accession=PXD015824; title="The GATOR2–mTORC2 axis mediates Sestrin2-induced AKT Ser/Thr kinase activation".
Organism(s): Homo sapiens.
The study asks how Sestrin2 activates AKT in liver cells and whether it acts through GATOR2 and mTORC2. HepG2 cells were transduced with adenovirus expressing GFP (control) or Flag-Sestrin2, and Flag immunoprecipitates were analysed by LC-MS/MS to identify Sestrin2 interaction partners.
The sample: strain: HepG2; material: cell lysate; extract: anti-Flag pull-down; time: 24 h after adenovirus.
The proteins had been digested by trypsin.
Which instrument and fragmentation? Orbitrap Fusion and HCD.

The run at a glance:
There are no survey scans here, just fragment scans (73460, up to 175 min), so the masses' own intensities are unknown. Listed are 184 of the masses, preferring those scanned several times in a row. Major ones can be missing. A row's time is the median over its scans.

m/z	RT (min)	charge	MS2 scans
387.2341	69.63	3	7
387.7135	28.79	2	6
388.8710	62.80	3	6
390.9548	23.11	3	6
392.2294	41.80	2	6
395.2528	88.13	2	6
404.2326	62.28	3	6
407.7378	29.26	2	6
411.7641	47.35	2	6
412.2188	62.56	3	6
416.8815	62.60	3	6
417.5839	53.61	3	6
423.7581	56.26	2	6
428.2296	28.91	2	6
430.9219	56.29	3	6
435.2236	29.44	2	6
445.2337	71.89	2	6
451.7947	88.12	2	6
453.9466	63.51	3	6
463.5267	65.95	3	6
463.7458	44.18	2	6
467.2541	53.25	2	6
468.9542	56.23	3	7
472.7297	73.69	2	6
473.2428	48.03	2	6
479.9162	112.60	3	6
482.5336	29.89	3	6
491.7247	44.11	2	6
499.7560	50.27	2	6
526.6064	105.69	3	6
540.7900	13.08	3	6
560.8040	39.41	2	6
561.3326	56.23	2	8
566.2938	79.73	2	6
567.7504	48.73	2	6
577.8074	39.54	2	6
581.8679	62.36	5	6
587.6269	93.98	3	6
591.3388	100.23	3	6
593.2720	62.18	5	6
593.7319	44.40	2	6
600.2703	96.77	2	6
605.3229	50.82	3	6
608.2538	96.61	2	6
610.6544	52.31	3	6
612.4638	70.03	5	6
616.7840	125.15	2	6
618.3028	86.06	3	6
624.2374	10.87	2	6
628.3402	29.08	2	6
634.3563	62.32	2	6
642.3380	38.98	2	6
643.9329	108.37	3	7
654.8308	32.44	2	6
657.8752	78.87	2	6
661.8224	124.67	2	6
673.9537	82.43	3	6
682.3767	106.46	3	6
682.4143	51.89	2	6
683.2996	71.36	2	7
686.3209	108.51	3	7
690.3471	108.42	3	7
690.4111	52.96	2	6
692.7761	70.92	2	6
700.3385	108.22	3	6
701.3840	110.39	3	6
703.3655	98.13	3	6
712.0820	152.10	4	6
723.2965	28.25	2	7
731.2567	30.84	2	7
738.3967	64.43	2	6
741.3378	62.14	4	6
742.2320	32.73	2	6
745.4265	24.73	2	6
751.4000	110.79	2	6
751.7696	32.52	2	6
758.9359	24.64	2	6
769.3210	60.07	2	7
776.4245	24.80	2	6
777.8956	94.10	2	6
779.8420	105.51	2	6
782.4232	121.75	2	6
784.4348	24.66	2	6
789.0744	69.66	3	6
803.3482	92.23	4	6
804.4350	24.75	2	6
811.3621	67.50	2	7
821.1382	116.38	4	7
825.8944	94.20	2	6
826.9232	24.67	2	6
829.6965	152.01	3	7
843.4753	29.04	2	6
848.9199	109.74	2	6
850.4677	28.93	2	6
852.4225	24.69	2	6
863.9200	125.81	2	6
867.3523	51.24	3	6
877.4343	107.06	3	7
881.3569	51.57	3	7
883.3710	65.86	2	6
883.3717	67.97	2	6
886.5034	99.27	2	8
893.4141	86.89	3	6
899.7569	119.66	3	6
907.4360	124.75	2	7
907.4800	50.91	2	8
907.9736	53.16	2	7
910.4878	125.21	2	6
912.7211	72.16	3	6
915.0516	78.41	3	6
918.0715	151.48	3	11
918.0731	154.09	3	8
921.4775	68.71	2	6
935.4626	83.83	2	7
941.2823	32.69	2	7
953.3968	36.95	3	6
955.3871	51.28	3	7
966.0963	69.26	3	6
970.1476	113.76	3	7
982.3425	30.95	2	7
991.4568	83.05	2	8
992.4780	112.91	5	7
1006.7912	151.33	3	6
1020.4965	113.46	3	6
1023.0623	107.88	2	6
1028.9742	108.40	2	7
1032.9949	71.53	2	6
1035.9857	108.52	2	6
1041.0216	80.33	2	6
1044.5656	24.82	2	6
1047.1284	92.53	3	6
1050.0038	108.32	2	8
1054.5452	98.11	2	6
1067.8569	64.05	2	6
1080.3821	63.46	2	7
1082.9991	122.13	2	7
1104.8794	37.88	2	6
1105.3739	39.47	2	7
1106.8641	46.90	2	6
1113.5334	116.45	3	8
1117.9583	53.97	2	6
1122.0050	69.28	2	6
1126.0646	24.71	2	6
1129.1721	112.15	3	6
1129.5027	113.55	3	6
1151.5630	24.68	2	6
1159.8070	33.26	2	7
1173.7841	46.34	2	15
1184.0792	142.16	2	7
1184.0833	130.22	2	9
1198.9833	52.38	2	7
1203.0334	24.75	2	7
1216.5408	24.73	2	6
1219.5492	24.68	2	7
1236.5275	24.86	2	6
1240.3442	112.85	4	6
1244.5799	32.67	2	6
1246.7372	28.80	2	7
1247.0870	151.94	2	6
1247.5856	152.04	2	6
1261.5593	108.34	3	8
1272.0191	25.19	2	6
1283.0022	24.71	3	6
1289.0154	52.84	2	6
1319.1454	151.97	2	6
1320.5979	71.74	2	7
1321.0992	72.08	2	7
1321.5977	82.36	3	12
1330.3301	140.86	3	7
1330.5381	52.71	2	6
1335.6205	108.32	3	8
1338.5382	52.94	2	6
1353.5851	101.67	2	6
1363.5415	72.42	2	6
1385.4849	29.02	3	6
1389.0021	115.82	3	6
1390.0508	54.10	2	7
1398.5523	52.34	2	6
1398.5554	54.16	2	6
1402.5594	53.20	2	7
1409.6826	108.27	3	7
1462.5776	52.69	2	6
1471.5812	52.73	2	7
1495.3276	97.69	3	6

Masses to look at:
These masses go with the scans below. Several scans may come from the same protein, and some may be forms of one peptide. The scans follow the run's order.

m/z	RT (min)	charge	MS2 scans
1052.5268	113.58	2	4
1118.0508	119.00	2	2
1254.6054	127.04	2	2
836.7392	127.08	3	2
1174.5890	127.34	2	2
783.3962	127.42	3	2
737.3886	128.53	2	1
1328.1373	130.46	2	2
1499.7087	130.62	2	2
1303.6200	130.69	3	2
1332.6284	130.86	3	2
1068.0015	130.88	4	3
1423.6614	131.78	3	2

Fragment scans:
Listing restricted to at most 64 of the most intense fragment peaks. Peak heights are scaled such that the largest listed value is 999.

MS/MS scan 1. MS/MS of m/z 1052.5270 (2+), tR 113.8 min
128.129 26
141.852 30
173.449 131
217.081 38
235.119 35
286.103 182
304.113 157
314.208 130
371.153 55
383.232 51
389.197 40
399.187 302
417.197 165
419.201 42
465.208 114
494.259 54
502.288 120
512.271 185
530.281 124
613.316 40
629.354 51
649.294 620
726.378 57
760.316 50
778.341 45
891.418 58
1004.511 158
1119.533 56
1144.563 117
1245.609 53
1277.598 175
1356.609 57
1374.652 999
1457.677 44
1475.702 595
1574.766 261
First choice: SESLLVTPSADILEPSPHPD 99%
Source protein: Sestrin-2 (SESN2, P58004)
Annotation:
128.129 26 ?
141.852 30 ?
173.449 131 ?
217.081 38 b2
235.119 35 internal PH
286.103 182 b3-H2O
304.113 157 b3
314.208 130 internal SLL
371.153 55 internal PSAD
383.232 51 ?
389.197 40 ?
399.187 302 b4-H2O
417.197 165 b4
419.201 42 internal PSPH
465.208 114 y4
494.259 54 ?
502.288 120 a5
512.271 185 b5-H2O
530.281 124 b5
613.316 40 ?
629.354 51 b6
649.294 620 y6
726.378 57 ?
760.316 50 ?
778.341 45 y7
891.418 58 y8
1004.511 158 y9
1119.533 56 y10
1144.563 117 ?
1245.609 53 ?
1277.598 175 y12
1356.609 57 ?
1374.652 999 y13
1457.677 44 y14-H2O
1475.702 595 y14
1574.766 261 y15

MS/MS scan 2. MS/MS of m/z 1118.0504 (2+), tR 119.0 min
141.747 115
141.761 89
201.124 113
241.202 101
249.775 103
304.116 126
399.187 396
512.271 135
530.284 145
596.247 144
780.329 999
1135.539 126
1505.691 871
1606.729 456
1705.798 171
Against scan 1, this peptide measures about 131.05 Da heavier. The peaks in common include scan 1's b3 and b5. Shifted by that mass: that scan's y4 to 596.247 (y5 here), y6 to 780.329 (y7 here), y9 to 1135.539 (y10 here), y13 to 1505.691 (y14 here), y14 to 1606.729 (y15 here).
First choice: SESLLVTPSADILEPSPHPDM 90%
Source protein: Sestrin-2 (SESN2, P58004)
Annotation:
141.747 115 ?
141.761 89 ?
201.124 113 internal SL
241.202 101 ?
249.775 103 ?
304.116 126 b3
399.187 396 b4-H2O
512.271 135 b5-H2O
530.284 145 b5
596.247 144 y5
780.329 999 y7
1135.539 126 y10
1505.691 871 y14
1606.729 456 y15
1705.798 171 y16

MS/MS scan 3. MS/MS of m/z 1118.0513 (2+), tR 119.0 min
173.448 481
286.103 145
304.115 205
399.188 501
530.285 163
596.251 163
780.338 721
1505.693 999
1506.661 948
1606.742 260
Same precursor as scan 2 and at about the same time. Recurring here: scan 2's b3, b5, y5, y7, y14 and y15.
First choice: SESLLVTPSADILEPSPHPDM 90%
Source protein: Sestrin-2 (SESN2, P58004)
Annotation:
173.448 481 ?
286.103 145 b3-H2O
304.115 205 b3
399.188 501 b4-H2O
530.285 163 b5
596.251 163 y5
780.338 721 y7
1505.693 999 y14
1506.661 948 ?
1606.742 260 y15

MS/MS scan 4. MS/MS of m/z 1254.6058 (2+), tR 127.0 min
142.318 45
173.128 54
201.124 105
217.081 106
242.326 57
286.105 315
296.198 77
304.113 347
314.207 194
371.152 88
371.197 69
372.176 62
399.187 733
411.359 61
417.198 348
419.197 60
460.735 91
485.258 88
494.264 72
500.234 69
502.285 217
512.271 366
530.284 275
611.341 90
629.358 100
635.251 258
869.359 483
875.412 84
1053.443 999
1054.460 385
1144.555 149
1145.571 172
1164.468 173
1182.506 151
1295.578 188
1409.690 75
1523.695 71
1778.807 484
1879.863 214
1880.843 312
Compared with scan 3, this peptide measures about 273.11 Da heavier. Shared peaks include scan 3's b3 and b5. Shifted by that mass: scan 3's y5 to 869.359 (y7 here), y7 to 1053.443 (y9 here), y14 to 1778.807 (y16 here), y15 to 1879.863 (y17 here).
First choice: SESLLVTPSADILEPSPHPDMLC(+57.02) 99%
Source protein: Sestrin-2 (SESN2, P58004)
Annotation:
142.318 45 ?
173.128 54 internal SL-CO
201.124 105 internal SL
217.081 106 b2
242.326 57 ?
286.105 315 b3-H2O
296.198 77 internal SLL-H2O
304.113 347 b3
314.207 194 internal SLL
371.152 88 ?
371.197 69 ?
372.176 62 ?
399.187 733 b4-H2O
411.359 61 ?
417.198 348 b4
419.197 60 ?
460.735 91 ?
485.258 88 ?
494.264 72 ?
500.234 69 ?
502.285 217 a5
512.271 366 b5-H2O
530.284 275 b5
611.341 90 b6-H2O
629.358 100 b6
635.251 258 y5
869.359 483 y7
875.412 84 ?
1053.443 999 y9
1054.460 385 ?
1144.555 149 ?
1145.571 172 ?
1164.468 173 y10-H2O
1182.506 151 y10
1295.578 188 y11
1409.690 75 ?
1523.695 71 y13
1778.807 484 y16
1879.863 214 y17
1880.843 312 ?

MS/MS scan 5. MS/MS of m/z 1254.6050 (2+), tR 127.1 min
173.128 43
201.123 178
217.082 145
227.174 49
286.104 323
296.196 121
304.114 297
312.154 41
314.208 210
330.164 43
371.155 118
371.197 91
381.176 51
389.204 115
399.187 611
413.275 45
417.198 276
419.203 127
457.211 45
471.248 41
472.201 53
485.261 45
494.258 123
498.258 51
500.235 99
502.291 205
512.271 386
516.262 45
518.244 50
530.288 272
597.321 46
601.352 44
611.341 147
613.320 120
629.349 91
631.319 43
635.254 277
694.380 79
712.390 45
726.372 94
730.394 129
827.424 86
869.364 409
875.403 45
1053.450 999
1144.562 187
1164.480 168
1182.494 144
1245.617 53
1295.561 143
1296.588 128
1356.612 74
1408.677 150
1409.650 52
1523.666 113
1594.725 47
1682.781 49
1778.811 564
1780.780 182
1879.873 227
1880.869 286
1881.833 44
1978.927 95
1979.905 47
The same precursor as scan 4 and at about the same time. Shared peaks include scan 4's b6, y5, y7, y9, y10, y11, y16 and y17.
First choice: SESLLVTPSADILEPSPHPDMLC(+57.02) 99%
Source protein: Sestrin-2 (SESN2, P58004)
Annotation:
173.128 43 internal SL-CO
201.123 178 internal SL
217.082 145 b2
227.174 49 internal LL
286.104 323 b3-H2O
296.196 121 internal SLL-H2O
304.114 297 b3
312.154 41 internal ESL-H2O
314.208 210 internal SLL
330.164 43 internal ESL
371.155 118 internal PSAD
371.197 91 ?
381.176 51 ?
389.204 115 a4
399.187 611 b4-H2O
413.275 45 internal SLLV
417.198 276 b4
419.203 127 internal PSPH
457.211 45 internal PDML
471.248 41 internal DILE
472.201 53 ?
485.261 45 ?
494.258 123 ?
498.258 51 ?
500.235 99 ?
502.291 205 a5
512.271 386 b5-H2O
516.262 45 ?
518.244 50 ?
530.288 272 b5
597.321 46 internal PSADIL
601.352 44 a6
611.341 147 b6-H2O
613.320 120 ?
629.349 91 b6
631.319 43 ?
635.254 277 y5
694.380 79 ?
712.390 45 b7-H2O
726.372 94 ?
730.394 129 b7
827.424 86 ?
869.364 409 y7
875.403 45 ?
1053.450 999 y9
1144.562 187 ?
1164.480 168 y10-H2O
1182.494 144 y10
1245.617 53 ?
1295.561 143 y11
1296.588 128 ?
1356.612 74 ?
1408.677 150 y12
1409.650 52 ?
1523.666 113 ?
1594.725 47 y14
1682.781 49 ?
1778.811 564 y16
1780.780 182 ?
1879.873 227 y17
1880.869 286 y17 isotope
1881.833 44 ?
1978.927 95 y18
1979.905 47 ?

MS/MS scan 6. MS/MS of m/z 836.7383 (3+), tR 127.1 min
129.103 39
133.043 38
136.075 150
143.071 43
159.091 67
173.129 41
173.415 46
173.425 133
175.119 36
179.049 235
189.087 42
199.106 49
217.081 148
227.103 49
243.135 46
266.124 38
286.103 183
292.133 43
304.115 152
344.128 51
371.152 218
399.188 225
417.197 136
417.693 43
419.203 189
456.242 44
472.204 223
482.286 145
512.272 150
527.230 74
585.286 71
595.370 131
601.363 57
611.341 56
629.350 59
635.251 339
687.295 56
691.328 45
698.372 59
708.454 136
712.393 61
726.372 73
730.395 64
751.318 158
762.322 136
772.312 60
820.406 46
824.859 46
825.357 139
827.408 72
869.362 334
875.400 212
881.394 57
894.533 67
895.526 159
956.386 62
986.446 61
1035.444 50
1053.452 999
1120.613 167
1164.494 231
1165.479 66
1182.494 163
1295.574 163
The same neutral mass as scan 5, in a different charge state and at about the same time. The peaks in common include scan 5's b4, b6, b7, y5, y7, y9, y10 and y11.
First choice: SESLLVTPSADILEPSPHPDMLC(+57.02) 99%
Source protein: Sestrin-2 (SESN2, P58004)
Annotation:
129.103 39 ?
133.043 38 imm(C(cam))
136.075 150 ?
143.071 43 ?
159.091 67 ?
173.129 41 ?
173.415 46 ?
173.425 133 ?
175.119 36 ?
179.049 235 y1
189.087 42 a2
199.106 49 internal TP
217.081 148 b2
227.103 49 internal EP
243.135 46 internal LE
266.124 38 ?
286.103 183 b3-H2O
292.133 43 y2
304.115 152 b3
344.128 51 internal PDM
371.152 218 ?
399.188 225 b4-H2O
417.197 136 b4
417.693 43 ?
419.203 189 internal PSPH
456.242 44 ?
472.204 223 ?
482.286 145 ?
512.272 150 b5-H2O
527.230 74 y9++
585.286 71 ?
595.370 131 ?
601.363 57 ?
611.341 56 b6-H2O
629.350 59 b6
635.251 339 y5
687.295 56 ?
691.328 45 internal PHPDML
698.372 59 ?
708.454 136 ?
712.393 61 b7-H2O
726.372 73 ?
730.395 64 b7
751.318 158 ?
762.322 136 ?
772.312 60 y6
820.406 46 ?
824.859 46 ?
825.357 139 ?
827.408 72 ?
869.362 334 y7
875.400 212 ?
881.394 57 ?
894.533 67 ?
895.526 159 ?
956.386 62 y8
986.446 61 ?
1035.444 50 y9-H2O
1053.452 999 y9
1120.613 167 ?
1164.494 231 y10-H2O
1165.479 66 ?
1182.494 163 y10
1295.574 163 y11

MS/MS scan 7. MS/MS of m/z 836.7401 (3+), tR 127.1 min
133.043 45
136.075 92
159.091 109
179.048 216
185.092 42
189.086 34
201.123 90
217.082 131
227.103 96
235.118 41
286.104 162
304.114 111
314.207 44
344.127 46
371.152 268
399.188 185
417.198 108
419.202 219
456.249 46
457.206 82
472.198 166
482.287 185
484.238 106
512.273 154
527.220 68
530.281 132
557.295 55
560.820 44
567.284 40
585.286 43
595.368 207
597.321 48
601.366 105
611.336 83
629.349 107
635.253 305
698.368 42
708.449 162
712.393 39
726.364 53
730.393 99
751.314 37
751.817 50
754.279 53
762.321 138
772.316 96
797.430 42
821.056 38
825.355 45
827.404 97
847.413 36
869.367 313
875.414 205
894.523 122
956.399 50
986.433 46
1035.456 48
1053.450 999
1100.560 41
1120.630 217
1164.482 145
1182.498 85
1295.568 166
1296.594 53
Same neutral mass as scan 4, in a different charge state and at about the same time. Shared peaks include that scan's b4, b5, b6, y5, y7, y9, y10 and y11.
First choice: SESLLVTPSADILEPSPHPDMLC(+57.02) 99%
Source protein: Sestrin-2 (SESN2, P58004)
Annotation:
133.043 45 imm(C(cam))
136.075 92 ?
159.091 109 ?
179.048 216 y1
185.092 42 internal PS
189.086 34 a2
201.123 90 internal SL
217.082 131 b2
227.103 96 internal EP
235.118 41 internal PH
286.104 162 b3-H2O
304.114 111 b3
314.207 44 internal SLL
344.127 46 internal PDM
371.152 268 ?
399.188 185 b4-H2O
417.198 108 b4
419.202 219 internal PSPH
456.249 46 ?
457.206 82 ?
472.198 166 ?
482.287 185 ?
484.238 106 internal PSADI
512.273 154 b5-H2O
527.220 68 y9++
530.281 132 b5
557.295 55 ?
560.820 44 ?
567.284 40 ?
585.286 43 ?
595.368 207 ?
597.321 48 internal PSADIL
601.366 105 ?
611.336 83 b6-H2O
629.349 107 b6
635.253 305 y5
698.368 42 ?
708.449 162 ?
712.393 39 b7-H2O
726.364 53 ?
730.393 99 b7
751.314 37 ?
751.817 50 ?
754.279 53 ?
762.321 138 ?
772.316 96 y6
797.430 42 ?
821.056 38 ?
825.355 45 ?
827.404 97 ?
847.413 36 ?
869.367 313 y7
875.414 205 ?
894.523 122 ?
956.399 50 y8
986.433 46 ?
1035.456 48 y9-H2O
1053.450 999 y9
1100.560 41 b11
1120.630 217 ?
1164.482 145 y10-H2O
1182.498 85 y10
1295.568 166 y11
1296.594 53 ?

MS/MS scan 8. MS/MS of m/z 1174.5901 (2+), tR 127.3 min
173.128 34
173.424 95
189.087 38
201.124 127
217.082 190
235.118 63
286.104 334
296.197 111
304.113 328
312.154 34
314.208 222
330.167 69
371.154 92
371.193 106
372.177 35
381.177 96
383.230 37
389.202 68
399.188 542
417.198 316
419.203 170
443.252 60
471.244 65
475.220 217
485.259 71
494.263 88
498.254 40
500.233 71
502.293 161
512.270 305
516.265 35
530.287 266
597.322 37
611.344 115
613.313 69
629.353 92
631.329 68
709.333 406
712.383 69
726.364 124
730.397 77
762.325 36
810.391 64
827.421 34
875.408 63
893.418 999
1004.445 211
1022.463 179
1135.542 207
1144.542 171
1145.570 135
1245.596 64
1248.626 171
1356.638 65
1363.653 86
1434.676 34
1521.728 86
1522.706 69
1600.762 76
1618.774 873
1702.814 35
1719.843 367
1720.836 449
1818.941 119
Relative to scan 3, the neutral mass is about 113.08 Da heavier. The peaks in common include that scan's b3. Shifted by that mass: scan 3's y5 to 709.333 (y6 here), y7 to 893.418 (y8 here), y14 to 1618.774 (y15 here).
First choice: SESLLVTPSADILEPSPHPDML 99%
Source protein: Sestrin-2 (SESN2, P58004)
Annotation:
173.128 34 internal SL-CO
173.424 95 ?
189.087 38 a2
201.124 127 internal SL
217.082 190 b2
235.118 63 internal PH
286.104 334 b3-H2O
296.197 111 internal SLL-H2O
304.113 328 b3
312.154 34 internal ESL-H2O
314.208 222 internal SLL
330.167 69 internal ESL
371.154 92 internal PSAD
371.193 106 ?
372.177 35 ?
381.177 96 ?
383.230 37 ?
389.202 68 a4
399.188 542 b4-H2O
417.198 316 b4
419.203 170 internal PSPH
443.252 60 internal ESLL
471.244 65 internal DILE
475.220 217 y4
485.259 71 ?
494.263 88 ?
498.254 40 ?
500.233 71 ?
502.293 161 ?
512.270 305 b5-H2O
516.265 35 ?
530.287 266 ?
597.322 37 internal PSADIL
611.344 115 b6-H2O
613.313 69 ?
629.353 92 b6
631.329 68 ?
709.333 406 y6
712.383 69 b7-H2O
726.364 124 ?
730.397 77 b7
762.325 36 ?
810.391 64 ?
827.421 34 ?
875.408 63 y8-H2O
893.418 999 y8
1004.445 211 y9-H2O
1022.463 179 y9
1135.542 207 y10
1144.542 171 ?
1145.570 135 ?
1245.596 64 ?
1248.626 171 y11
1356.638 65 ?
1363.653 86 y12
1434.676 34 ?
1521.728 86 y14
1522.706 69 ?
1600.762 76 y15-H2O
1618.774 873 y15
1702.814 35 ?
1719.843 367 ?
1720.836 449 ?
1818.941 119 ?

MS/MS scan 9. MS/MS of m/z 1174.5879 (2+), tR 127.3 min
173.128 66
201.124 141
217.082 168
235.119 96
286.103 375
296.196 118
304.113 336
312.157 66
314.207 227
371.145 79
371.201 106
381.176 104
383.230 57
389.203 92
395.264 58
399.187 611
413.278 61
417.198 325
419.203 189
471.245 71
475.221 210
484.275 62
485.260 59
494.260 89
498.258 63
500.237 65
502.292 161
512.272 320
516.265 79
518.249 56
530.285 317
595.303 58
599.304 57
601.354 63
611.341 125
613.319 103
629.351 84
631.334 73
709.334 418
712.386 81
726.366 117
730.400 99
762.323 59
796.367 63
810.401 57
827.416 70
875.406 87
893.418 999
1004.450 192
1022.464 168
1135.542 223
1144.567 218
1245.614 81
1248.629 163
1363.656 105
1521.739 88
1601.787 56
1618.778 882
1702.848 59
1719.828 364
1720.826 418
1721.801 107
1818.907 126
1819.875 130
The same precursor as scan 8 and at about the same time. The peaks in common include that scan's y6, y8, y9, y10, y11, y12, y14 and y15.
First choice: SESLLVTPSADILEPSPHPDML 99%
Source protein: Sestrin-2 (SESN2, P58004)
Annotation:
173.128 66 internal SL-CO
201.124 141 internal SL
217.082 168 b2
235.119 96 internal PH
286.103 375 b3-H2O
296.196 118 internal SLL-H2O
304.113 336 b3
312.157 66 ?
314.207 227 internal SLL
371.145 79 ?
371.201 106 ?
381.176 104 ?
383.230 57 ?
389.203 92 a4
395.264 58 ?
399.187 611 b4-H2O
413.278 61 internal SLLV
417.198 325 b4
419.203 189 internal PSPH
471.245 71 internal DILE
475.221 210 y4
484.275 62 ?
485.260 59 ?
494.260 89 ?
498.258 63 ?
500.237 65 ?
502.292 161 ?
512.272 320 b5-H2O
516.265 79 ?
518.249 56 ?
530.285 317 b5
595.303 58 ?
599.304 57 ?
601.354 63 a6
611.341 125 b6-H2O
613.319 103 ?
629.351 84 b6
631.334 73 ?
709.334 418 y6
712.386 81 b7-H2O
726.366 117 ?
730.400 99 b7
762.323 59 ?
796.367 63 y7
810.401 57 ?
827.416 70 ?
875.406 87 y8-H2O
893.418 999 y8
1004.450 192 y9-H2O
1022.464 168 y9
1135.542 223 y10
1144.567 218 ?
1245.614 81 ?
1248.629 163 y11
1363.656 105 y12
1521.739 88 y14
1601.787 56 ?
1618.778 882 y15
1702.848 59 ?
1719.828 364 y16
1720.826 418 y16 isotope
1721.801 107 ?
1818.907 126 y17
1819.875 130 ?

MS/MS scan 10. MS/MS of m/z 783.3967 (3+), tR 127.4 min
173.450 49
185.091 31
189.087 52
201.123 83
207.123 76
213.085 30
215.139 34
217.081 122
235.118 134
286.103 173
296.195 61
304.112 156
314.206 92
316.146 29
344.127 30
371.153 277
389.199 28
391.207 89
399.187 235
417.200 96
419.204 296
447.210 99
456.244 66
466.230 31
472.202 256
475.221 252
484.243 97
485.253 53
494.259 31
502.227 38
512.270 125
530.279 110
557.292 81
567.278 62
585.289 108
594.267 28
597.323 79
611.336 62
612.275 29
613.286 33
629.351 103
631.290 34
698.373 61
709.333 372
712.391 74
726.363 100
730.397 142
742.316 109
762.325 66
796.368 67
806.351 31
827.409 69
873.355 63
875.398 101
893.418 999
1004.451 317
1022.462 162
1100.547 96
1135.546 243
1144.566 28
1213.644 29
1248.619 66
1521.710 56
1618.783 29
The same neutral mass as scan 8, at another charge and at about the same time. Recurring here: that scan's y4, y6, y8, y9, y10, y11, y14 and y15.
First choice: SESLLVTPSADILEPSPHPDML 99%
Source protein: Sestrin-2 (SESN2, P58004)
Annotation:
173.450 49 ?
185.091 31 internal PS
189.087 52 a2
201.123 83 internal SL
207.123 76 internal PH-CO
213.085 30 internal PD
215.139 34 ?
217.081 122 b2
235.118 134 internal PH
286.103 173 b3-H2O
296.195 61 internal SLL-H2O
304.112 156 b3
314.206 92 internal SLL
316.146 29 ?
344.127 30 internal PDM
371.153 277 internal PSAD
389.199 28 a4
391.207 89 ?
399.187 235 b4-H2O
417.200 96 b4
419.204 296 internal PSPH
447.210 99 y8++
456.244 66 ?
466.230 31 ?
472.202 256 ?
475.221 252 y4
484.243 97 internal PSADI
485.253 53 ?
494.259 31 ?
502.227 38 ?
512.270 125 b5-H2O
530.279 110 b5
557.292 81 ?
567.278 62 ?
585.289 108 ?
594.267 28 y5-H2O
597.323 79 internal PSADIL
611.336 62 b6-H2O
612.275 29 y5
613.286 33 ?
629.351 103 b6
631.290 34 ?
698.373 61 ?
709.333 372 y6
712.391 74 b7-H2O
726.363 100 ?
730.397 142 b7
742.316 109 ?
762.325 66 ?
796.368 67 y7
806.351 31 ?
827.409 69 ?
873.355 63 ?
875.398 101 y8-H2O
893.418 999 y8
1004.451 317 y9-H2O
1022.462 162 y9
1100.547 96 b11
1135.546 243 y10
1144.566 28 ?
1213.644 29 b12
1248.619 66 y11
1521.710 56 y14
1618.783 29 y15

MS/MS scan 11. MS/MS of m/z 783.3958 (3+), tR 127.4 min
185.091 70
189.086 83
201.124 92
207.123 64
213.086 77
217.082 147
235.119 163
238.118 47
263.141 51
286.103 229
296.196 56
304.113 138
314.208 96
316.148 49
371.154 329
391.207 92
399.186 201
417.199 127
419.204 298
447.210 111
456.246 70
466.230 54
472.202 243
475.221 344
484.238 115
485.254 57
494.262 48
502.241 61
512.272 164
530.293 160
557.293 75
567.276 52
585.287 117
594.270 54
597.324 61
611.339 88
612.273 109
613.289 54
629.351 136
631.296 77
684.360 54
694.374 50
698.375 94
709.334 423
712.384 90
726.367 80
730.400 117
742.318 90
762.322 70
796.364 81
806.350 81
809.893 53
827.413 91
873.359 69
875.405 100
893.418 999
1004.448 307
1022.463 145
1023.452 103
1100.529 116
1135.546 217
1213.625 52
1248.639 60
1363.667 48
The same neutral mass as scan 8, at another charge and at about the same time. Recurring here: that scan's b7, y4, y6, y8, y9, y10, y11 and y12.
First choice: SESLLVTPSADILEPSPHPDML 99%
Source protein: Sestrin-2 (SESN2, P58004)
Annotation:
185.091 70 internal PS
189.086 83 a2
201.124 92 internal SL
207.123 64 internal PH-CO
213.086 77 internal PD
217.082 147 b2
235.119 163 internal PH
238.118 47 ?
263.141 51 y2
286.103 229 b3-H2O
296.196 56 internal SLL-H2O
304.113 138 b3
314.208 96 internal SLL
316.148 49 ?
371.154 329 internal PSAD
391.207 92 ?
399.186 201 b4-H2O
417.199 127 b4
419.204 298 internal PSPH
447.210 111 y8++
456.246 70 ?
466.230 54 ?
472.202 243 ?
475.221 344 y4
484.238 115 internal PSADI
485.254 57 ?
494.262 48 ?
502.241 61 ?
512.272 164 b5-H2O
530.293 160 ?
557.293 75 ?
567.276 52 ?
585.287 117 ?
594.270 54 y5-H2O
597.324 61 internal PSADIL
611.339 88 b6-H2O
612.273 109 y5
613.289 54 ?
629.351 136 b6
631.296 77 ?
684.360 54 ?
694.374 50 ?
698.375 94 ?
709.334 423 y6
712.384 90 b7-H2O
726.367 80 ?
730.400 117 b7
742.318 90 ?
762.322 70 ?
796.364 81 y7
806.350 81 ?
809.893 53 y15++
827.413 91 ?
873.359 69 ?
875.405 100 y8-H2O
893.418 999 y8
1004.448 307 y9-H2O
1022.463 145 y9
1023.452 103 ?
1100.529 116 b11
1135.546 217 y10
1213.625 52 b12
1248.639 60 y11
1363.667 48 y12

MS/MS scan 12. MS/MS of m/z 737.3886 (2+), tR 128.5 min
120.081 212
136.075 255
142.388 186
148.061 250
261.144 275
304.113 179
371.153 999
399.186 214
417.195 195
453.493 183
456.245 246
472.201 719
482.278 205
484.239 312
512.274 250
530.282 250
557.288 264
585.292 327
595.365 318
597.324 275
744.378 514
Relative to scan 1, this peptide measures about 630.28 Da lighter. Recurring here: scan 1's b3, b4 and b5. Shifted by that mass: scan 1's y7 to 148.061 (y1 here), y8 to 261.144 (y2 here), y13 to 744.378 (y7 here).
First choice: SESLLVTPSADILE 90%
Source protein: Sestrin-2 (SESN2, P58004)
Annotation:
120.081 212 ?
136.075 255 ?
142.388 186 ?
148.061 250 y1
261.144 275 y2
304.113 179 b3
371.153 999 internal PSAD
399.186 214 b4-H2O
417.195 195 b4
453.493 183 ?
456.245 246 ?
472.201 719 ?
482.278 205 ?
484.239 312 internal PSADI
512.274 250 b5-H2O
530.282 250 b5
557.288 264 ?
585.292 327 ?
595.365 318 ?
597.324 275 internal PSADIL
744.378 514 y7

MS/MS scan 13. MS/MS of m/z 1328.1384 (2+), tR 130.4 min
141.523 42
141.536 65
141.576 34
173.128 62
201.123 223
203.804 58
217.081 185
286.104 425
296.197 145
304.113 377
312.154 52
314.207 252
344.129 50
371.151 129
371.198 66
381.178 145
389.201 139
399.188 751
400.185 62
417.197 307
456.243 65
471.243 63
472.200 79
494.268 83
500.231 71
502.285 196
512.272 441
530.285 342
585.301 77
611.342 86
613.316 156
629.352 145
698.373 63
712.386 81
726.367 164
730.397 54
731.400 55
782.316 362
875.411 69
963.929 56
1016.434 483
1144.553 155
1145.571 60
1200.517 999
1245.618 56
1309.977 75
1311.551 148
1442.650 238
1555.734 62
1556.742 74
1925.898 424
Against scan 7, this peptide measures about 147.06 Da heavier. Recurring here: scan 7's b2, b3, b4, b5, b6 and b7. Moved by the same mass: scan 7's y5 to 782.316 (y6 here), y7 to 1016.434 (y8 here), y9 to 1200.517 (y10 here), y11 to 1442.650 (y12 here).
First choice: SESLLVTPSADILEPSPHPDMLC(+57.02)F 99%
Source protein: Sestrin-2 (SESN2, P58004)
Annotation:
141.523 42 ?
141.536 65 ?
141.576 34 ?
173.128 62 internal SL-CO
201.123 223 internal SL
203.804 58 ?
217.081 185 b2
286.104 425 b3-H2O
296.197 145 internal SLL-H2O
304.113 377 b3
312.154 52 ?
314.207 252 internal SLL
344.129 50 internal PDM
371.151 129 ?
371.198 66 ?
381.178 145 ?
389.201 139 a4
399.188 751 b4-H2O
400.185 62 ?
417.197 307 b4
456.243 65 ?
471.243 63 internal DILE
472.200 79 ?
494.268 83 ?
500.231 71 ?
502.285 196 a5
512.272 441 b5-H2O
530.285 342 b5
585.301 77 ?
611.342 86 b6-H2O
613.316 156 ?
629.352 145 b6
698.373 63 ?
712.386 81 b7-H2O
726.367 164 ?
730.397 54 b7
731.400 55 ?
782.316 362 y6
875.411 69 ?
963.929 56 ?
1016.434 483 y8
1144.553 155 ?
1145.571 60 ?
1200.517 999 y10
1245.618 56 b23++
1309.977 75 ?
1311.551 148 y11-H2O
1442.650 238 y12
1555.734 62 y13
1556.742 74 y13 isotope
1925.898 424 y17

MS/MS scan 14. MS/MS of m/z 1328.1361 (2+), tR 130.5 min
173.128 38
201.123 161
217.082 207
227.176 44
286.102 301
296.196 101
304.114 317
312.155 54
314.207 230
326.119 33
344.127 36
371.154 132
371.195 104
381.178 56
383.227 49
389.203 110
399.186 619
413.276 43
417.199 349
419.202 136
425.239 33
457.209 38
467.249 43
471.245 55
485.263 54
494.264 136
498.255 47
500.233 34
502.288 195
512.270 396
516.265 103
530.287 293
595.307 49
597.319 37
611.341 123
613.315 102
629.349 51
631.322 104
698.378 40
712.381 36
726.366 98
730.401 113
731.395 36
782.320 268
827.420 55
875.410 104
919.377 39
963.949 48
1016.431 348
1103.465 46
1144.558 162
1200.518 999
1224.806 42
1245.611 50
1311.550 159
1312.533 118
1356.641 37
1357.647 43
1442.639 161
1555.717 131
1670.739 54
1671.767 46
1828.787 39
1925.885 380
Same precursor as scan 13 and at about the same time. The peaks in common include scan 13's b7, b23++, y6, y8, y10, y12, y13 and y17.
First choice: SESLLVTPSADILEPSPHPDMLC(+57.02)F 99%
Source protein: Sestrin-2 (SESN2, P58004)
Annotation:
173.128 38 internal SL-CO
201.123 161 internal SL
217.082 207 b2
227.176 44 internal LL
286.102 301 b3-H2O
296.196 101 internal SLL-H2O
304.114 317 b3
312.155 54 ?
314.207 230 internal SLL
326.119 33 y2
344.127 36 internal PDM
371.154 132 internal PSAD
371.195 104 ?
381.178 56 ?
383.227 49 ?
389.203 110 a4
399.186 619 b4-H2O
413.276 43 internal SLLV
417.199 349 b4
419.202 136 internal PSPH
425.239 33 ?
457.209 38 internal PDML
467.249 43 ?
471.245 55 internal DILE
485.263 54 ?
494.264 136 ?
498.255 47 ?
500.233 34 ?
502.288 195 a5
512.270 396 b5-H2O
516.265 103 ?
530.287 293 b5
595.307 49 ?
597.319 37 ?
611.341 123 b6-H2O
613.315 102 ?
629.349 51 b6
631.322 104 ?
698.378 40 ?
712.381 36 b7-H2O
726.366 98 ?
730.401 113 b7
731.395 36 ?
782.320 268 y6
827.420 55 ?
875.410 104 ?
919.377 39 y7
963.949 48 ?
1016.431 348 y8
1103.465 46 y9
1144.558 162 ?
1200.518 999 y10
1224.806 42 ?
1245.611 50 b23++
1311.550 159 y11-H2O
1312.533 118 ?
1356.641 37 ?
1357.647 43 ?
1442.639 161 y12
1555.717 131 y13
1670.739 54 y14
1671.767 46 ?
1828.787 39 ?
1925.885 380 y17

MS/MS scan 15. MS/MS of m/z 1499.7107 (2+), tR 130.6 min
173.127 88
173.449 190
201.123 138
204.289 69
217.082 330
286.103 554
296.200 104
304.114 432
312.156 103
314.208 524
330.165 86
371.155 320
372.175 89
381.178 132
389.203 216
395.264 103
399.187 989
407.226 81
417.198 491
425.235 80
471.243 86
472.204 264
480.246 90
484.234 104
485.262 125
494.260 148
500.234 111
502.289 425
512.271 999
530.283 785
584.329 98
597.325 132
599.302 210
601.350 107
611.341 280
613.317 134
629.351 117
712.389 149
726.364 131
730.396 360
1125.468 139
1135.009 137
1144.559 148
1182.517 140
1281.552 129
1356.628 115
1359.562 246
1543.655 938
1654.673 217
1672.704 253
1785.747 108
Relative to scan 13, the neutral mass is about 343.14 Da heavier. Shared peaks include that scan's b2, b3, b4, b5, b6 and b7. Shifted by that mass: scan 13's y6 to 1125.468 (y9 here), y8 to 1359.562 (y11 here), y10 to 1543.655 (y13 here).
First choice: SESLLVTPSADILEPSPHPDMLC(+57.02)FVED 90%
Source protein: Sestrin-2 (SESN2, P58004)
Annotation:
173.127 88 internal SL-CO
173.449 190 ?
201.123 138 internal SL
204.289 69 ?
217.082 330 b2
286.103 554 b3-H2O
296.200 104 ?
304.114 432 b3
312.156 103 internal ESL-H2O
314.208 524 internal SLL
330.165 86 internal ESL
371.155 320 internal PSAD
372.175 89 ?
381.178 132 ?
389.203 216 a4
395.264 103 ?
399.187 989 b4-H2O
407.226 81 ?
417.198 491 b4
425.235 80 ?
471.243 86 internal DILE
472.204 264 ?
480.246 90 ?
484.234 104 ?
485.262 125 ?
494.260 148 ?
500.234 111 ?
502.289 425 a5
512.271 999 b5-H2O
530.283 785 b5
584.329 98 ?
597.325 132 internal PSADIL
599.302 210 ?
601.350 107 ?
611.341 280 b6-H2O
613.317 134 ?
629.351 117 b6
712.389 149 b7-H2O
726.364 131 ?
730.396 360 b7
1125.468 139 y9
1135.009 137 y20++
1144.559 148 ?
1182.517 140 ?
1281.552 129 ?
1356.628 115 ?
1359.562 246 y11
1543.655 938 y13
1654.673 217 y14-H2O
1672.704 253 y14
1785.747 108 ?

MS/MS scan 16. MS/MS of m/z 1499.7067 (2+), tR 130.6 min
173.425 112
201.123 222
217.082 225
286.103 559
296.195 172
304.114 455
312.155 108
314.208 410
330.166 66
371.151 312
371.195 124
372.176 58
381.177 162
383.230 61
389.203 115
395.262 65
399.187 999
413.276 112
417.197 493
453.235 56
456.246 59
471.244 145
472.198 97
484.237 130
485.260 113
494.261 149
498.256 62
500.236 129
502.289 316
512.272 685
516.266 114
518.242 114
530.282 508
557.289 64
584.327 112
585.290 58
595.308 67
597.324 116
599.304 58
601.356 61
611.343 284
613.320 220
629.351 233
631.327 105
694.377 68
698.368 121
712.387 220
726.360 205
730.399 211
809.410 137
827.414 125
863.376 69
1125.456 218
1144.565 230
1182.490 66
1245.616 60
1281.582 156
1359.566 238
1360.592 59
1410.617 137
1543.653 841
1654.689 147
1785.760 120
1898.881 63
Same precursor as scan 15 and at about the same time. Shared peaks include that scan's b3, b4, b5, b6, b7, y9, y11 and y13.
First choice: SESLLVTPSADILEPSPHPDMLC(+57.02)FVED 90%
Source protein: Sestrin-2 (SESN2, P58004)
Annotation:
173.425 112 ?
201.123 222 internal SL
217.082 225 b2
286.103 559 b3-H2O
296.195 172 internal SLL-H2O
304.114 455 b3
312.155 108 internal ESL-H2O
314.208 410 internal SLL
330.166 66 internal ESL
371.151 312 ?
371.195 124 ?
372.176 58 ?
381.177 162 ?
383.230 61 ?
389.203 115 a4
395.262 65 ?
399.187 999 b4-H2O
413.276 112 internal SLLV
417.197 493 b4
453.235 56 ?
456.246 59 ?
471.244 145 internal DILE
472.198 97 ?
484.237 130 internal PSADI
485.260 113 ?
494.261 149 ?
498.256 62 ?
500.236 129 ?
502.289 316 a5
512.272 685 b5-H2O
516.266 114 ?
518.242 114 ?
530.282 508 b5
557.289 64 ?
584.327 112 ?
585.290 58 ?
595.308 67 ?
597.324 116 internal PSADIL
599.304 58 ?
601.356 61 a6
611.343 284 b6-H2O
613.320 220 ?
629.351 233 b6
631.327 105 ?
694.377 68 ?
698.368 121 ?
712.387 220 b7-H2O
726.360 205 ?
730.399 211 b7
809.410 137 ?
827.414 125 ?
863.376 69 ?
1125.456 218 y9
1144.565 230 ?
1182.490 66 ?
1245.616 60 ?
1281.582 156 ?
1359.566 238 y11
1360.592 59 ?
1410.617 137 ?
1543.653 841 y13
1654.689 147 y14-H2O
1785.760 120 y15
1898.881 63 y16

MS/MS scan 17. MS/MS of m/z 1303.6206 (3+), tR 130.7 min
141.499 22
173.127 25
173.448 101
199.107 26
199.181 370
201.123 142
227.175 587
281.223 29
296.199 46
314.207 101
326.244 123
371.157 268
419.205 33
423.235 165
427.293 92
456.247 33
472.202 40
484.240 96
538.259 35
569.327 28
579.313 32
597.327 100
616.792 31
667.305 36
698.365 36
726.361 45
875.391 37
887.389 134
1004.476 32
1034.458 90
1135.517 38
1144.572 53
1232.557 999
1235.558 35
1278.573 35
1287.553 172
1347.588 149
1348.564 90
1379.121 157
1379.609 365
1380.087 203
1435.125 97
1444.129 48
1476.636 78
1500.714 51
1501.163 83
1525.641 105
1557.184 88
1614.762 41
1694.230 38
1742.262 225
First choice: LLVTPSADILEPSPHPDMLC(+57.02)FVEDPTFGYEDFTR 90%
Source protein: Sestrin-2 (SESN2, P58004)
Annotation:
141.499 22 ?
173.127 25 internal VT-CO
173.448 101 ?
199.107 26 internal TP
199.181 370 a2
201.123 142 internal VT
227.175 587 b2
281.223 29 ?
296.199 46 internal LVT-H2O
314.207 101 internal LVT
326.244 123 b3
371.157 268 internal PSAD
419.205 33 internal PSPH
423.235 165 y3
427.293 92 b4
456.247 33 ?
472.202 40 ?
484.240 96 internal PSADI
538.259 35 y4
569.327 28 ?
579.313 32 ?
597.327 100 internal PSADIL
616.792 31 y10++
667.305 36 y5
698.365 36 ?
726.361 45 ?
875.391 37 ?
887.389 134 y7
1004.476 32 ?
1034.458 90 y8
1135.517 38 y9
1144.572 53 ?
1232.557 999 y10
1235.558 35 ?
1278.573 35 ?
1287.553 172 ?
1347.588 149 y11
1348.564 90 ?
1379.121 157 y23++
1379.609 365 ?
1380.087 203 ?
1435.125 97 y24-NH3++
1444.129 48 ?
1476.636 78 y12
1500.714 51 ?
1501.163 83 ?
1525.641 105 ?
1557.184 88 ?
1614.762 41 ?
1694.230 38 ?
1742.262 225 ?

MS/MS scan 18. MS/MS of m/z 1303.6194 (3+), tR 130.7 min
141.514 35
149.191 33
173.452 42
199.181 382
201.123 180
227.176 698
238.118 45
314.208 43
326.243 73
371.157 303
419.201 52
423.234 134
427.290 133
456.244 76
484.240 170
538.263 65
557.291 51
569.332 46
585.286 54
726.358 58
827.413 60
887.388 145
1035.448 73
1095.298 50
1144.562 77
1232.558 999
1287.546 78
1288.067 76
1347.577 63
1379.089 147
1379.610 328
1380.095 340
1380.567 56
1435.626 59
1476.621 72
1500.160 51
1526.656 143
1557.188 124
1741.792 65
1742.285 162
Same precursor as scan 17 and at about the same time. Recurring here: scan 17's b3, b4, y3, y4, y7, y10, y11 and y12.
First choice: LLVTPSADILEPSPHPDMLC(+57.02)FVEDPTFGYEDFTR 90%
Source protein: Sestrin-2 (SESN2, P58004)
Annotation:
141.514 35 ?
149.191 33 ?
173.452 42 ?
199.181 382 a2
201.123 180 internal VT
227.176 698 b2
238.118 45 ?
314.208 43 internal LVT
326.243 73 b3
371.157 303 internal PSAD
419.201 52 internal PSPH
423.234 134 y3
427.290 133 b4
456.244 76 ?
484.240 170 internal PSADI
538.263 65 y4
557.291 51 ?
569.332 46 ?
585.286 54 ?
726.358 58 ?
827.413 60 ?
887.388 145 y7
1035.448 73 ?
1095.298 50 ?
1144.562 77 ?
1232.558 999 y10
1287.546 78 ?
1288.067 76 ?
1347.577 63 y11
1379.089 147 y23++
1379.610 328 ?
1380.095 340 ?
1380.567 56 ?
1435.626 59 ?
1476.621 72 y12
1500.160 51 y25++
1526.656 143 ?
1557.188 124 ?
1741.792 65 y30++
1742.285 162 y30++ isotope

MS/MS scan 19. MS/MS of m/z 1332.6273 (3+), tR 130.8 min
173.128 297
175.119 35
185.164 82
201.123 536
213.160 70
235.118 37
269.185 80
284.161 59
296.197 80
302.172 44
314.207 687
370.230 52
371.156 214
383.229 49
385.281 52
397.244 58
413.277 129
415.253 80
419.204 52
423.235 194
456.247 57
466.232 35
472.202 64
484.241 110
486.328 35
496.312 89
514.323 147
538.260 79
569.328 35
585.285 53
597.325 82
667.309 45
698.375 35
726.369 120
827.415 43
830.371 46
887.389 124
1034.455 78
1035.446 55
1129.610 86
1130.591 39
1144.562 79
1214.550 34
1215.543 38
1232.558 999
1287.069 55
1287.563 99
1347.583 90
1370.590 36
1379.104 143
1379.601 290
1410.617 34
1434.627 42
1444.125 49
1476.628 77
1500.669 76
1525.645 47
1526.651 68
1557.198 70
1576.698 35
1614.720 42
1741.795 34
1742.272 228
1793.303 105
Relative to scan 17, the neutral mass is about 87.02 Da heavier. Recurring here: that scan's y4, y5, y7, y8, y10, y11, y12 and y23++. Moved by the same mass: that scan's b4 to 514.323 (b5 here).
First choice: SLLVTPSADILEPSPHPDMLC(+57.02)FVEDPTFGYEDFTR 90%
Source protein: Sestrin-2 (SESN2, P58004)
Annotation:
173.128 297 a2
175.119 35 y1
185.164 82 internal LV-CO
201.123 536 b2
213.160 70 internal LV
235.118 37 internal PH
269.185 80 ?
284.161 59 ?
296.197 80 b3-H2O
302.172 44 ?
314.207 687 b3
370.230 52 ?
371.156 214 internal PSAD
383.229 49 ?
385.281 52 a4
397.244 58 ?
413.277 129 b4
415.253 80 ?
419.204 52 internal PSPH
423.235 194 y3
456.247 57 ?
466.232 35 ?
472.202 64 ?
484.241 110 internal PSADI
486.328 35 a5
496.312 89 b5-H2O
514.323 147 b5
538.260 79 y4
569.328 35 ?
585.285 53 ?
597.325 82 internal PSADIL
667.309 45 y5
698.375 35 ?
726.369 120 ?
827.415 43 ?
830.371 46 y6
887.389 124 y7
1034.455 78 y8
1035.446 55 ?
1129.610 86 ?
1130.591 39 ?
1144.562 79 ?
1214.550 34 y10-H2O
1215.543 38 y10-NH3
1232.558 999 y10
1287.069 55 y21++
1287.563 99 y21++ isotope
1347.583 90 y11
1370.590 36 y23-NH3++
1379.104 143 y23++
1379.601 290 y23++ isotope
1410.617 34 ?
1434.627 42 y24-H2O++
1444.125 49 ?
1476.628 77 y12
1500.669 76 ?
1525.645 47 ?
1526.651 68 ?
1557.198 70 ?
1576.698 35 ?
1614.720 42 ?
1741.795 34 y30++
1742.272 228 ?
1793.303 105 ?

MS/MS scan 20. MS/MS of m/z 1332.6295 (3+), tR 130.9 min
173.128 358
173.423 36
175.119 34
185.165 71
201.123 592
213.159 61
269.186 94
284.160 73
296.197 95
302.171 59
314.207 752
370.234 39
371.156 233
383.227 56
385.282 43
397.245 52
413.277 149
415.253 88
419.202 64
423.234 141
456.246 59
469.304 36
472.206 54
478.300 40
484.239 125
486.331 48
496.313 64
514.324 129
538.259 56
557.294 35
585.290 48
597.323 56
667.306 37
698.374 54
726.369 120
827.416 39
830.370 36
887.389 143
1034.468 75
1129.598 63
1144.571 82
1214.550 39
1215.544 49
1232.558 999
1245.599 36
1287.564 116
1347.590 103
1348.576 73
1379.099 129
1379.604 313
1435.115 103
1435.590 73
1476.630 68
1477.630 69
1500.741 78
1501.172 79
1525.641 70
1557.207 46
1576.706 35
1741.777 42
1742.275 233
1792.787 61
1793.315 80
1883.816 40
The same precursor as scan 19 and at about the same time. Recurring here: scan 19's y6, y7, y8, y10, y11, y12, y23++ and y30++.
First choice: SLLVTPSADILEPSPHPDMLC(+57.02)FVEDPTFGYEDFTR 90%
Source protein: Sestrin-2 (SESN2, P58004)
Annotation:
173.128 358 a2
173.423 36 ?
175.119 34 y1
185.165 71 internal LV-CO
201.123 592 b2
213.159 61 internal LV
269.186 94 ?
284.160 73 ?
296.197 95 b3-H2O
302.171 59 ?
314.207 752 b3
370.234 39 ?
371.156 233 internal PSAD
383.227 56 ?
385.282 43 a4
397.245 52 ?
413.277 149 b4
415.253 88 ?
419.202 64 internal PSPH
423.234 141 y3
456.246 59 ?
469.304 36 ?
472.206 54 ?
478.300 40 ?
484.239 125 internal PSADI
486.331 48 a5
496.313 64 b5-H2O
514.324 129 b5
538.259 56 y4
557.294 35 ?
585.290 48 ?
597.323 56 internal PSADIL
667.306 37 y5
698.374 54 ?
726.369 120 ?
827.416 39 ?
830.370 36 y6
887.389 143 y7
1034.468 75 y8
1129.598 63 ?
1144.571 82 ?
1214.550 39 y10-H2O
1215.544 49 y10-NH3
1232.558 999 y10
1245.599 36 ?
1287.564 116 ?
1347.590 103 y11
1348.576 73 ?
1379.099 129 y23++
1379.604 313 y23++ isotope
1435.115 103 y24-NH3++
1435.590 73 ?
1476.630 68 y12
1477.630 69 y12 isotope
1500.741 78 ?
1501.172 79 ?
1525.641 70 ?
1557.207 46 ?
1576.706 35 ?
1741.777 42 y30++
1742.275 233 ?
1792.787 61 ?
1793.315 80 ?
1883.816 40 ?

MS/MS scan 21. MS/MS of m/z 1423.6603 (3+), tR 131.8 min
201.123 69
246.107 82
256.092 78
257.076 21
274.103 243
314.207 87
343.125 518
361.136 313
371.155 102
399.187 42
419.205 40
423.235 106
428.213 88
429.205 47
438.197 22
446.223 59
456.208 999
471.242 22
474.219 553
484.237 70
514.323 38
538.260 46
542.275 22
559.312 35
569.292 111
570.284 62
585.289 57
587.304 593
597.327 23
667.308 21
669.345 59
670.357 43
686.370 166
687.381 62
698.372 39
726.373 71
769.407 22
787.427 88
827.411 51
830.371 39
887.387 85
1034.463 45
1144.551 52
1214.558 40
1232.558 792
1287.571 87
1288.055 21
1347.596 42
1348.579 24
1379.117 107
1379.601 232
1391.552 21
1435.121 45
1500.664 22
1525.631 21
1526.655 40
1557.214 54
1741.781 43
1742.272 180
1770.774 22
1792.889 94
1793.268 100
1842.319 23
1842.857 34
First choice: (+57.02)-SESLLVTPSADILEPSPHPDMLC(+57.02)FVEDPTFGYEDFTR 40%; else another sequence or form 60%
Source protein: Sestrin-2 (SESN2, P58004), if the peptide is right
Annotation:
201.123 69 internal SL
246.107 82 a2
256.092 78 b2-H2O
257.076 21 ?
274.103 243 b2
314.207 87 internal SLL
343.125 518 b3-H2O
361.136 313 b3
371.155 102 internal PSAD
399.187 42 ?
419.205 40 internal PSPH
423.235 106 y3
428.213 88 ?
429.205 47 ?
438.197 22 ?
446.223 59 a4
456.208 999 b4-H2O
471.242 22 internal DILE
474.219 553 b4
484.237 70 internal PSADI
514.323 38 ?
538.260 46 y4
542.275 22 ?
559.312 35 a5
569.292 111 b5-H2O
570.284 62 ?
585.289 57 ?
587.304 593 b5
597.327 23 internal PSADIL
667.308 21 y5
669.345 59 ?
670.357 43 ?
686.370 166 b6
687.381 62 ?
698.372 39 ?
726.373 71 ?
769.407 22 b7-H2O
787.427 88 b7
827.411 51 ?
830.371 39 y6
887.387 85 y7
1034.463 45 y8
1144.551 52 ?
1214.558 40 y10-H2O
1232.558 792 y10
1287.571 87 ?
1288.055 21 ?
1347.596 42 y11
1348.579 24 ?
1379.117 107 y23++
1379.601 232 ?
1391.552 21 ?
1435.121 45 y24-NH3++
1500.664 22 ?
1525.631 21 ?
1526.655 40 ?
1557.214 54 ?
1741.781 43 y30++
1742.272 180 ?
1770.774 22 ?
1792.889 94 ?
1793.268 100 ?
1842.319 23 ?
1842.857 34 ?

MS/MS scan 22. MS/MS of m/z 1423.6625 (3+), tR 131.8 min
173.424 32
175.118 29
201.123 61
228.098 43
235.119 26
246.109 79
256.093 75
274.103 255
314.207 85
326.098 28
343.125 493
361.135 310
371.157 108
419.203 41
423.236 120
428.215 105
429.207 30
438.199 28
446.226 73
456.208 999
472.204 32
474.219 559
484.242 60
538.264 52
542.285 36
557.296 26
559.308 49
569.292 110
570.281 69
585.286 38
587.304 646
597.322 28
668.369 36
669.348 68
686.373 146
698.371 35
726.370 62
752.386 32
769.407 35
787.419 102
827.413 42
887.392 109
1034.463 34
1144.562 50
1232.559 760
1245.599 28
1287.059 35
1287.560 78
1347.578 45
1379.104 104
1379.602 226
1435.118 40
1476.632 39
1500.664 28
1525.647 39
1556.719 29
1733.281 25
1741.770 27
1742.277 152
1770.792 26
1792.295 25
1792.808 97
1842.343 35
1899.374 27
First choice: (+57.02)-SESLLVTPSADILEPSPHPDMLC(+57.02)FVEDPTFGYEDFTR 35%; else another sequence or form 65%
Source protein: Sestrin-2 (SESN2, P58004), if the peptide is right
Annotation:
173.424 32 ?
175.118 29 y1
201.123 61 internal SL
228.098 43 ?
235.119 26 internal PH
246.109 79 a2
256.093 75 b2-H2O
274.103 255 b2
314.207 85 internal SLL
326.098 28 ?
343.125 493 b3-H2O
361.135 310 b3
371.157 108 internal PSAD
419.203 41 internal PSPH
423.236 120 y3
428.215 105 ?
429.207 30 ?
438.199 28 ?
446.226 73 a4
456.208 999 b4-H2O
472.204 32 ?
474.219 559 b4
484.242 60 internal PSADI
538.264 52 y4
542.285 36 ?
557.296 26 ?
559.308 49 a5
569.292 110 b5-H2O
570.281 69 ?
585.286 38 ?
587.304 646 b5
597.322 28 internal PSADIL
668.369 36 b6-H2O
669.348 68 ?
686.373 146 b6
698.371 35 ?
726.370 62 ?
752.386 32 ?
769.407 35 b7-H2O
787.419 102 b7
827.413 42 ?
887.392 109 y7
1034.463 34 y8
1144.562 50 ?
1232.559 760 y10
1245.599 28 ?
1287.059 35 y21++
1287.560 78 y21++ isotope
1347.578 45 y11
1379.104 104 y23++
1379.602 226 y23++ isotope
1435.118 40 y24-NH3++
1476.632 39 y12
1500.664 28 ?
1525.647 39 ?
1556.719 29 y26++
1733.281 25 y30-NH3++
1741.770 27 y30++
1742.277 152 ?
1770.792 26 ?
1792.295 25 y31++
1792.808 97 y31++ isotope
1842.343 35 ?
1899.374 27 ?

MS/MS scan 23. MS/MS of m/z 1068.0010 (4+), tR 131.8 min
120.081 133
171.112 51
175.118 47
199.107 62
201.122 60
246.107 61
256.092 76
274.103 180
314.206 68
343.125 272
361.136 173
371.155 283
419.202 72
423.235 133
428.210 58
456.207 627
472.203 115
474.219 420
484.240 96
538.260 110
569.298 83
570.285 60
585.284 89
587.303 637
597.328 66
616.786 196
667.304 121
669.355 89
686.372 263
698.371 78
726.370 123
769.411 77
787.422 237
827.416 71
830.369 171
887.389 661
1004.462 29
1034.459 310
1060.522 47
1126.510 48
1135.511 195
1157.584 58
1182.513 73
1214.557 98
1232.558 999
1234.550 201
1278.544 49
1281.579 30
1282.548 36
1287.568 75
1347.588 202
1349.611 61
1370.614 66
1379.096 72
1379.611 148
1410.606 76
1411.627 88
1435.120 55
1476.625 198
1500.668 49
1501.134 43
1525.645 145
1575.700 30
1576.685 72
Compared with scan 20, the neutral mass is about 273.11 Da heavier. The peaks in common include that scan's y5, y6, y7, y8, y10, y11, y12 and y23++. Shifted by that mass: that scan's b2 to 474.219 (b4 here), b3 to 587.303 (b5 here), b4 to 686.372 (b6 here), b5 to 787.422 (b7 here).
First choice: (+57.02)-SESLLVTPSADILEPSPHPDMLC(+57.02)FVEDPTFGYEDFTR 75%; else another sequence or form 25%
Source protein: Sestrin-2 (SESN2, P58004), if the peptide is right
Annotation:
120.081 133 imm(F)
171.112 51 internal TP-CO
175.118 47 y1
199.107 62 internal TP
201.122 60 internal SL
246.107 61 a2
256.092 76 b2-H2O
274.103 180 b2
314.206 68 internal SLL
343.125 272 b3-H2O
361.136 173 b3
371.155 283 internal PSAD
419.202 72 internal PSPH
423.235 133 y3
428.210 58 ?
456.207 627 b4-H2O
472.203 115 ?
474.219 420 b4
484.240 96 internal PSADI
538.260 110 y4
569.298 83 b5-H2O
570.285 60 ?
585.284 89 ?
587.303 637 b5
597.328 66 internal PSADIL
616.786 196 y10++
667.304 121 y5
669.355 89 ?
686.372 263 b6
698.371 78 ?
726.370 123 ?
769.411 77 b7-H2O
787.422 237 b7
827.416 71 ?
830.369 171 y6
887.389 661 y7
1004.462 29 ?
1034.459 310 y8
1060.522 47 ?
1126.510 48 ?
1135.511 195 y9
1157.584 58 ?
1182.513 73 ?
1214.557 98 y10-H2O
1232.558 999 y10
1234.550 201 ?
1278.544 49 y21-NH3++
1281.579 30 ?
1282.548 36 ?
1287.568 75 ?
1347.588 202 y11
1349.611 61 ?
1370.614 66 ?
1379.096 72 y23++
1379.611 148 ?
1410.606 76 ?
1411.627 88 ?
1435.120 55 y24-NH3++
1476.625 198 y12
1500.668 49 ?
1501.134 43 ?
1525.645 145 ?
1575.700 30 y13
1576.685 72 ?

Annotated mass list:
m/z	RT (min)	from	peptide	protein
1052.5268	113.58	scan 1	SESLLVTPSADILEPSPHPD	SESN2
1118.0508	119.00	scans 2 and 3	SESLLVTPSADILEPSPHPDM	SESN2
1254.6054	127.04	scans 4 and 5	SESLLVTPSADILEPSPHPDMLC(+57.02)	SESN2
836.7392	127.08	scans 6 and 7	SESLLVTPSADILEPSPHPDMLC(+57.02)	SESN2
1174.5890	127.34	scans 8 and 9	SESLLVTPSADILEPSPHPDML	SESN2
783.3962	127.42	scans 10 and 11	SESLLVTPSADILEPSPHPDML	SESN2
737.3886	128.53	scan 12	SESLLVTPSADILE	SESN2
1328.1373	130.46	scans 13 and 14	SESLLVTPSADILEPSPHPDMLC(+57.02)F	SESN2
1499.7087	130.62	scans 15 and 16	SESLLVTPSADILEPSPHPDMLC(+57.02)FVED	SESN2
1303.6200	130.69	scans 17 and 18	LLVTPSADILEPSPHPDMLC(+57.02)FVEDPTFGYEDFTR	SESN2
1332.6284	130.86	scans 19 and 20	SLLVTPSADILEPSPHPDMLC(+57.02)FVEDPTFGYEDFTR	SESN2
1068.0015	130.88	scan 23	(+57.02)-SESLLVTPSADILEPSPHPDMLC(+57.02)FVEDPTFGYEDFTR (uncertain)	SESN2, if the peptide is right
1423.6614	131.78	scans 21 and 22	(+57.02)-SESLLVTPSADILEPSPHPDMLC(+57.02)FVEDPTFGYEDFTR (only a guess)	SESN2, if the peptide is right

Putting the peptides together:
- Scans 1, 2, 3, 4, 5, 6, 7, 8, 9, 10, 11, 12, 13, 14, 15, 16, 17, 18, 19 and 20: 9 peptides of Sestrin-2 (SESN2, P58004). These scans cover residues 292-328 of its 480 residues. Scans 21, 22 and 23 may belong here too.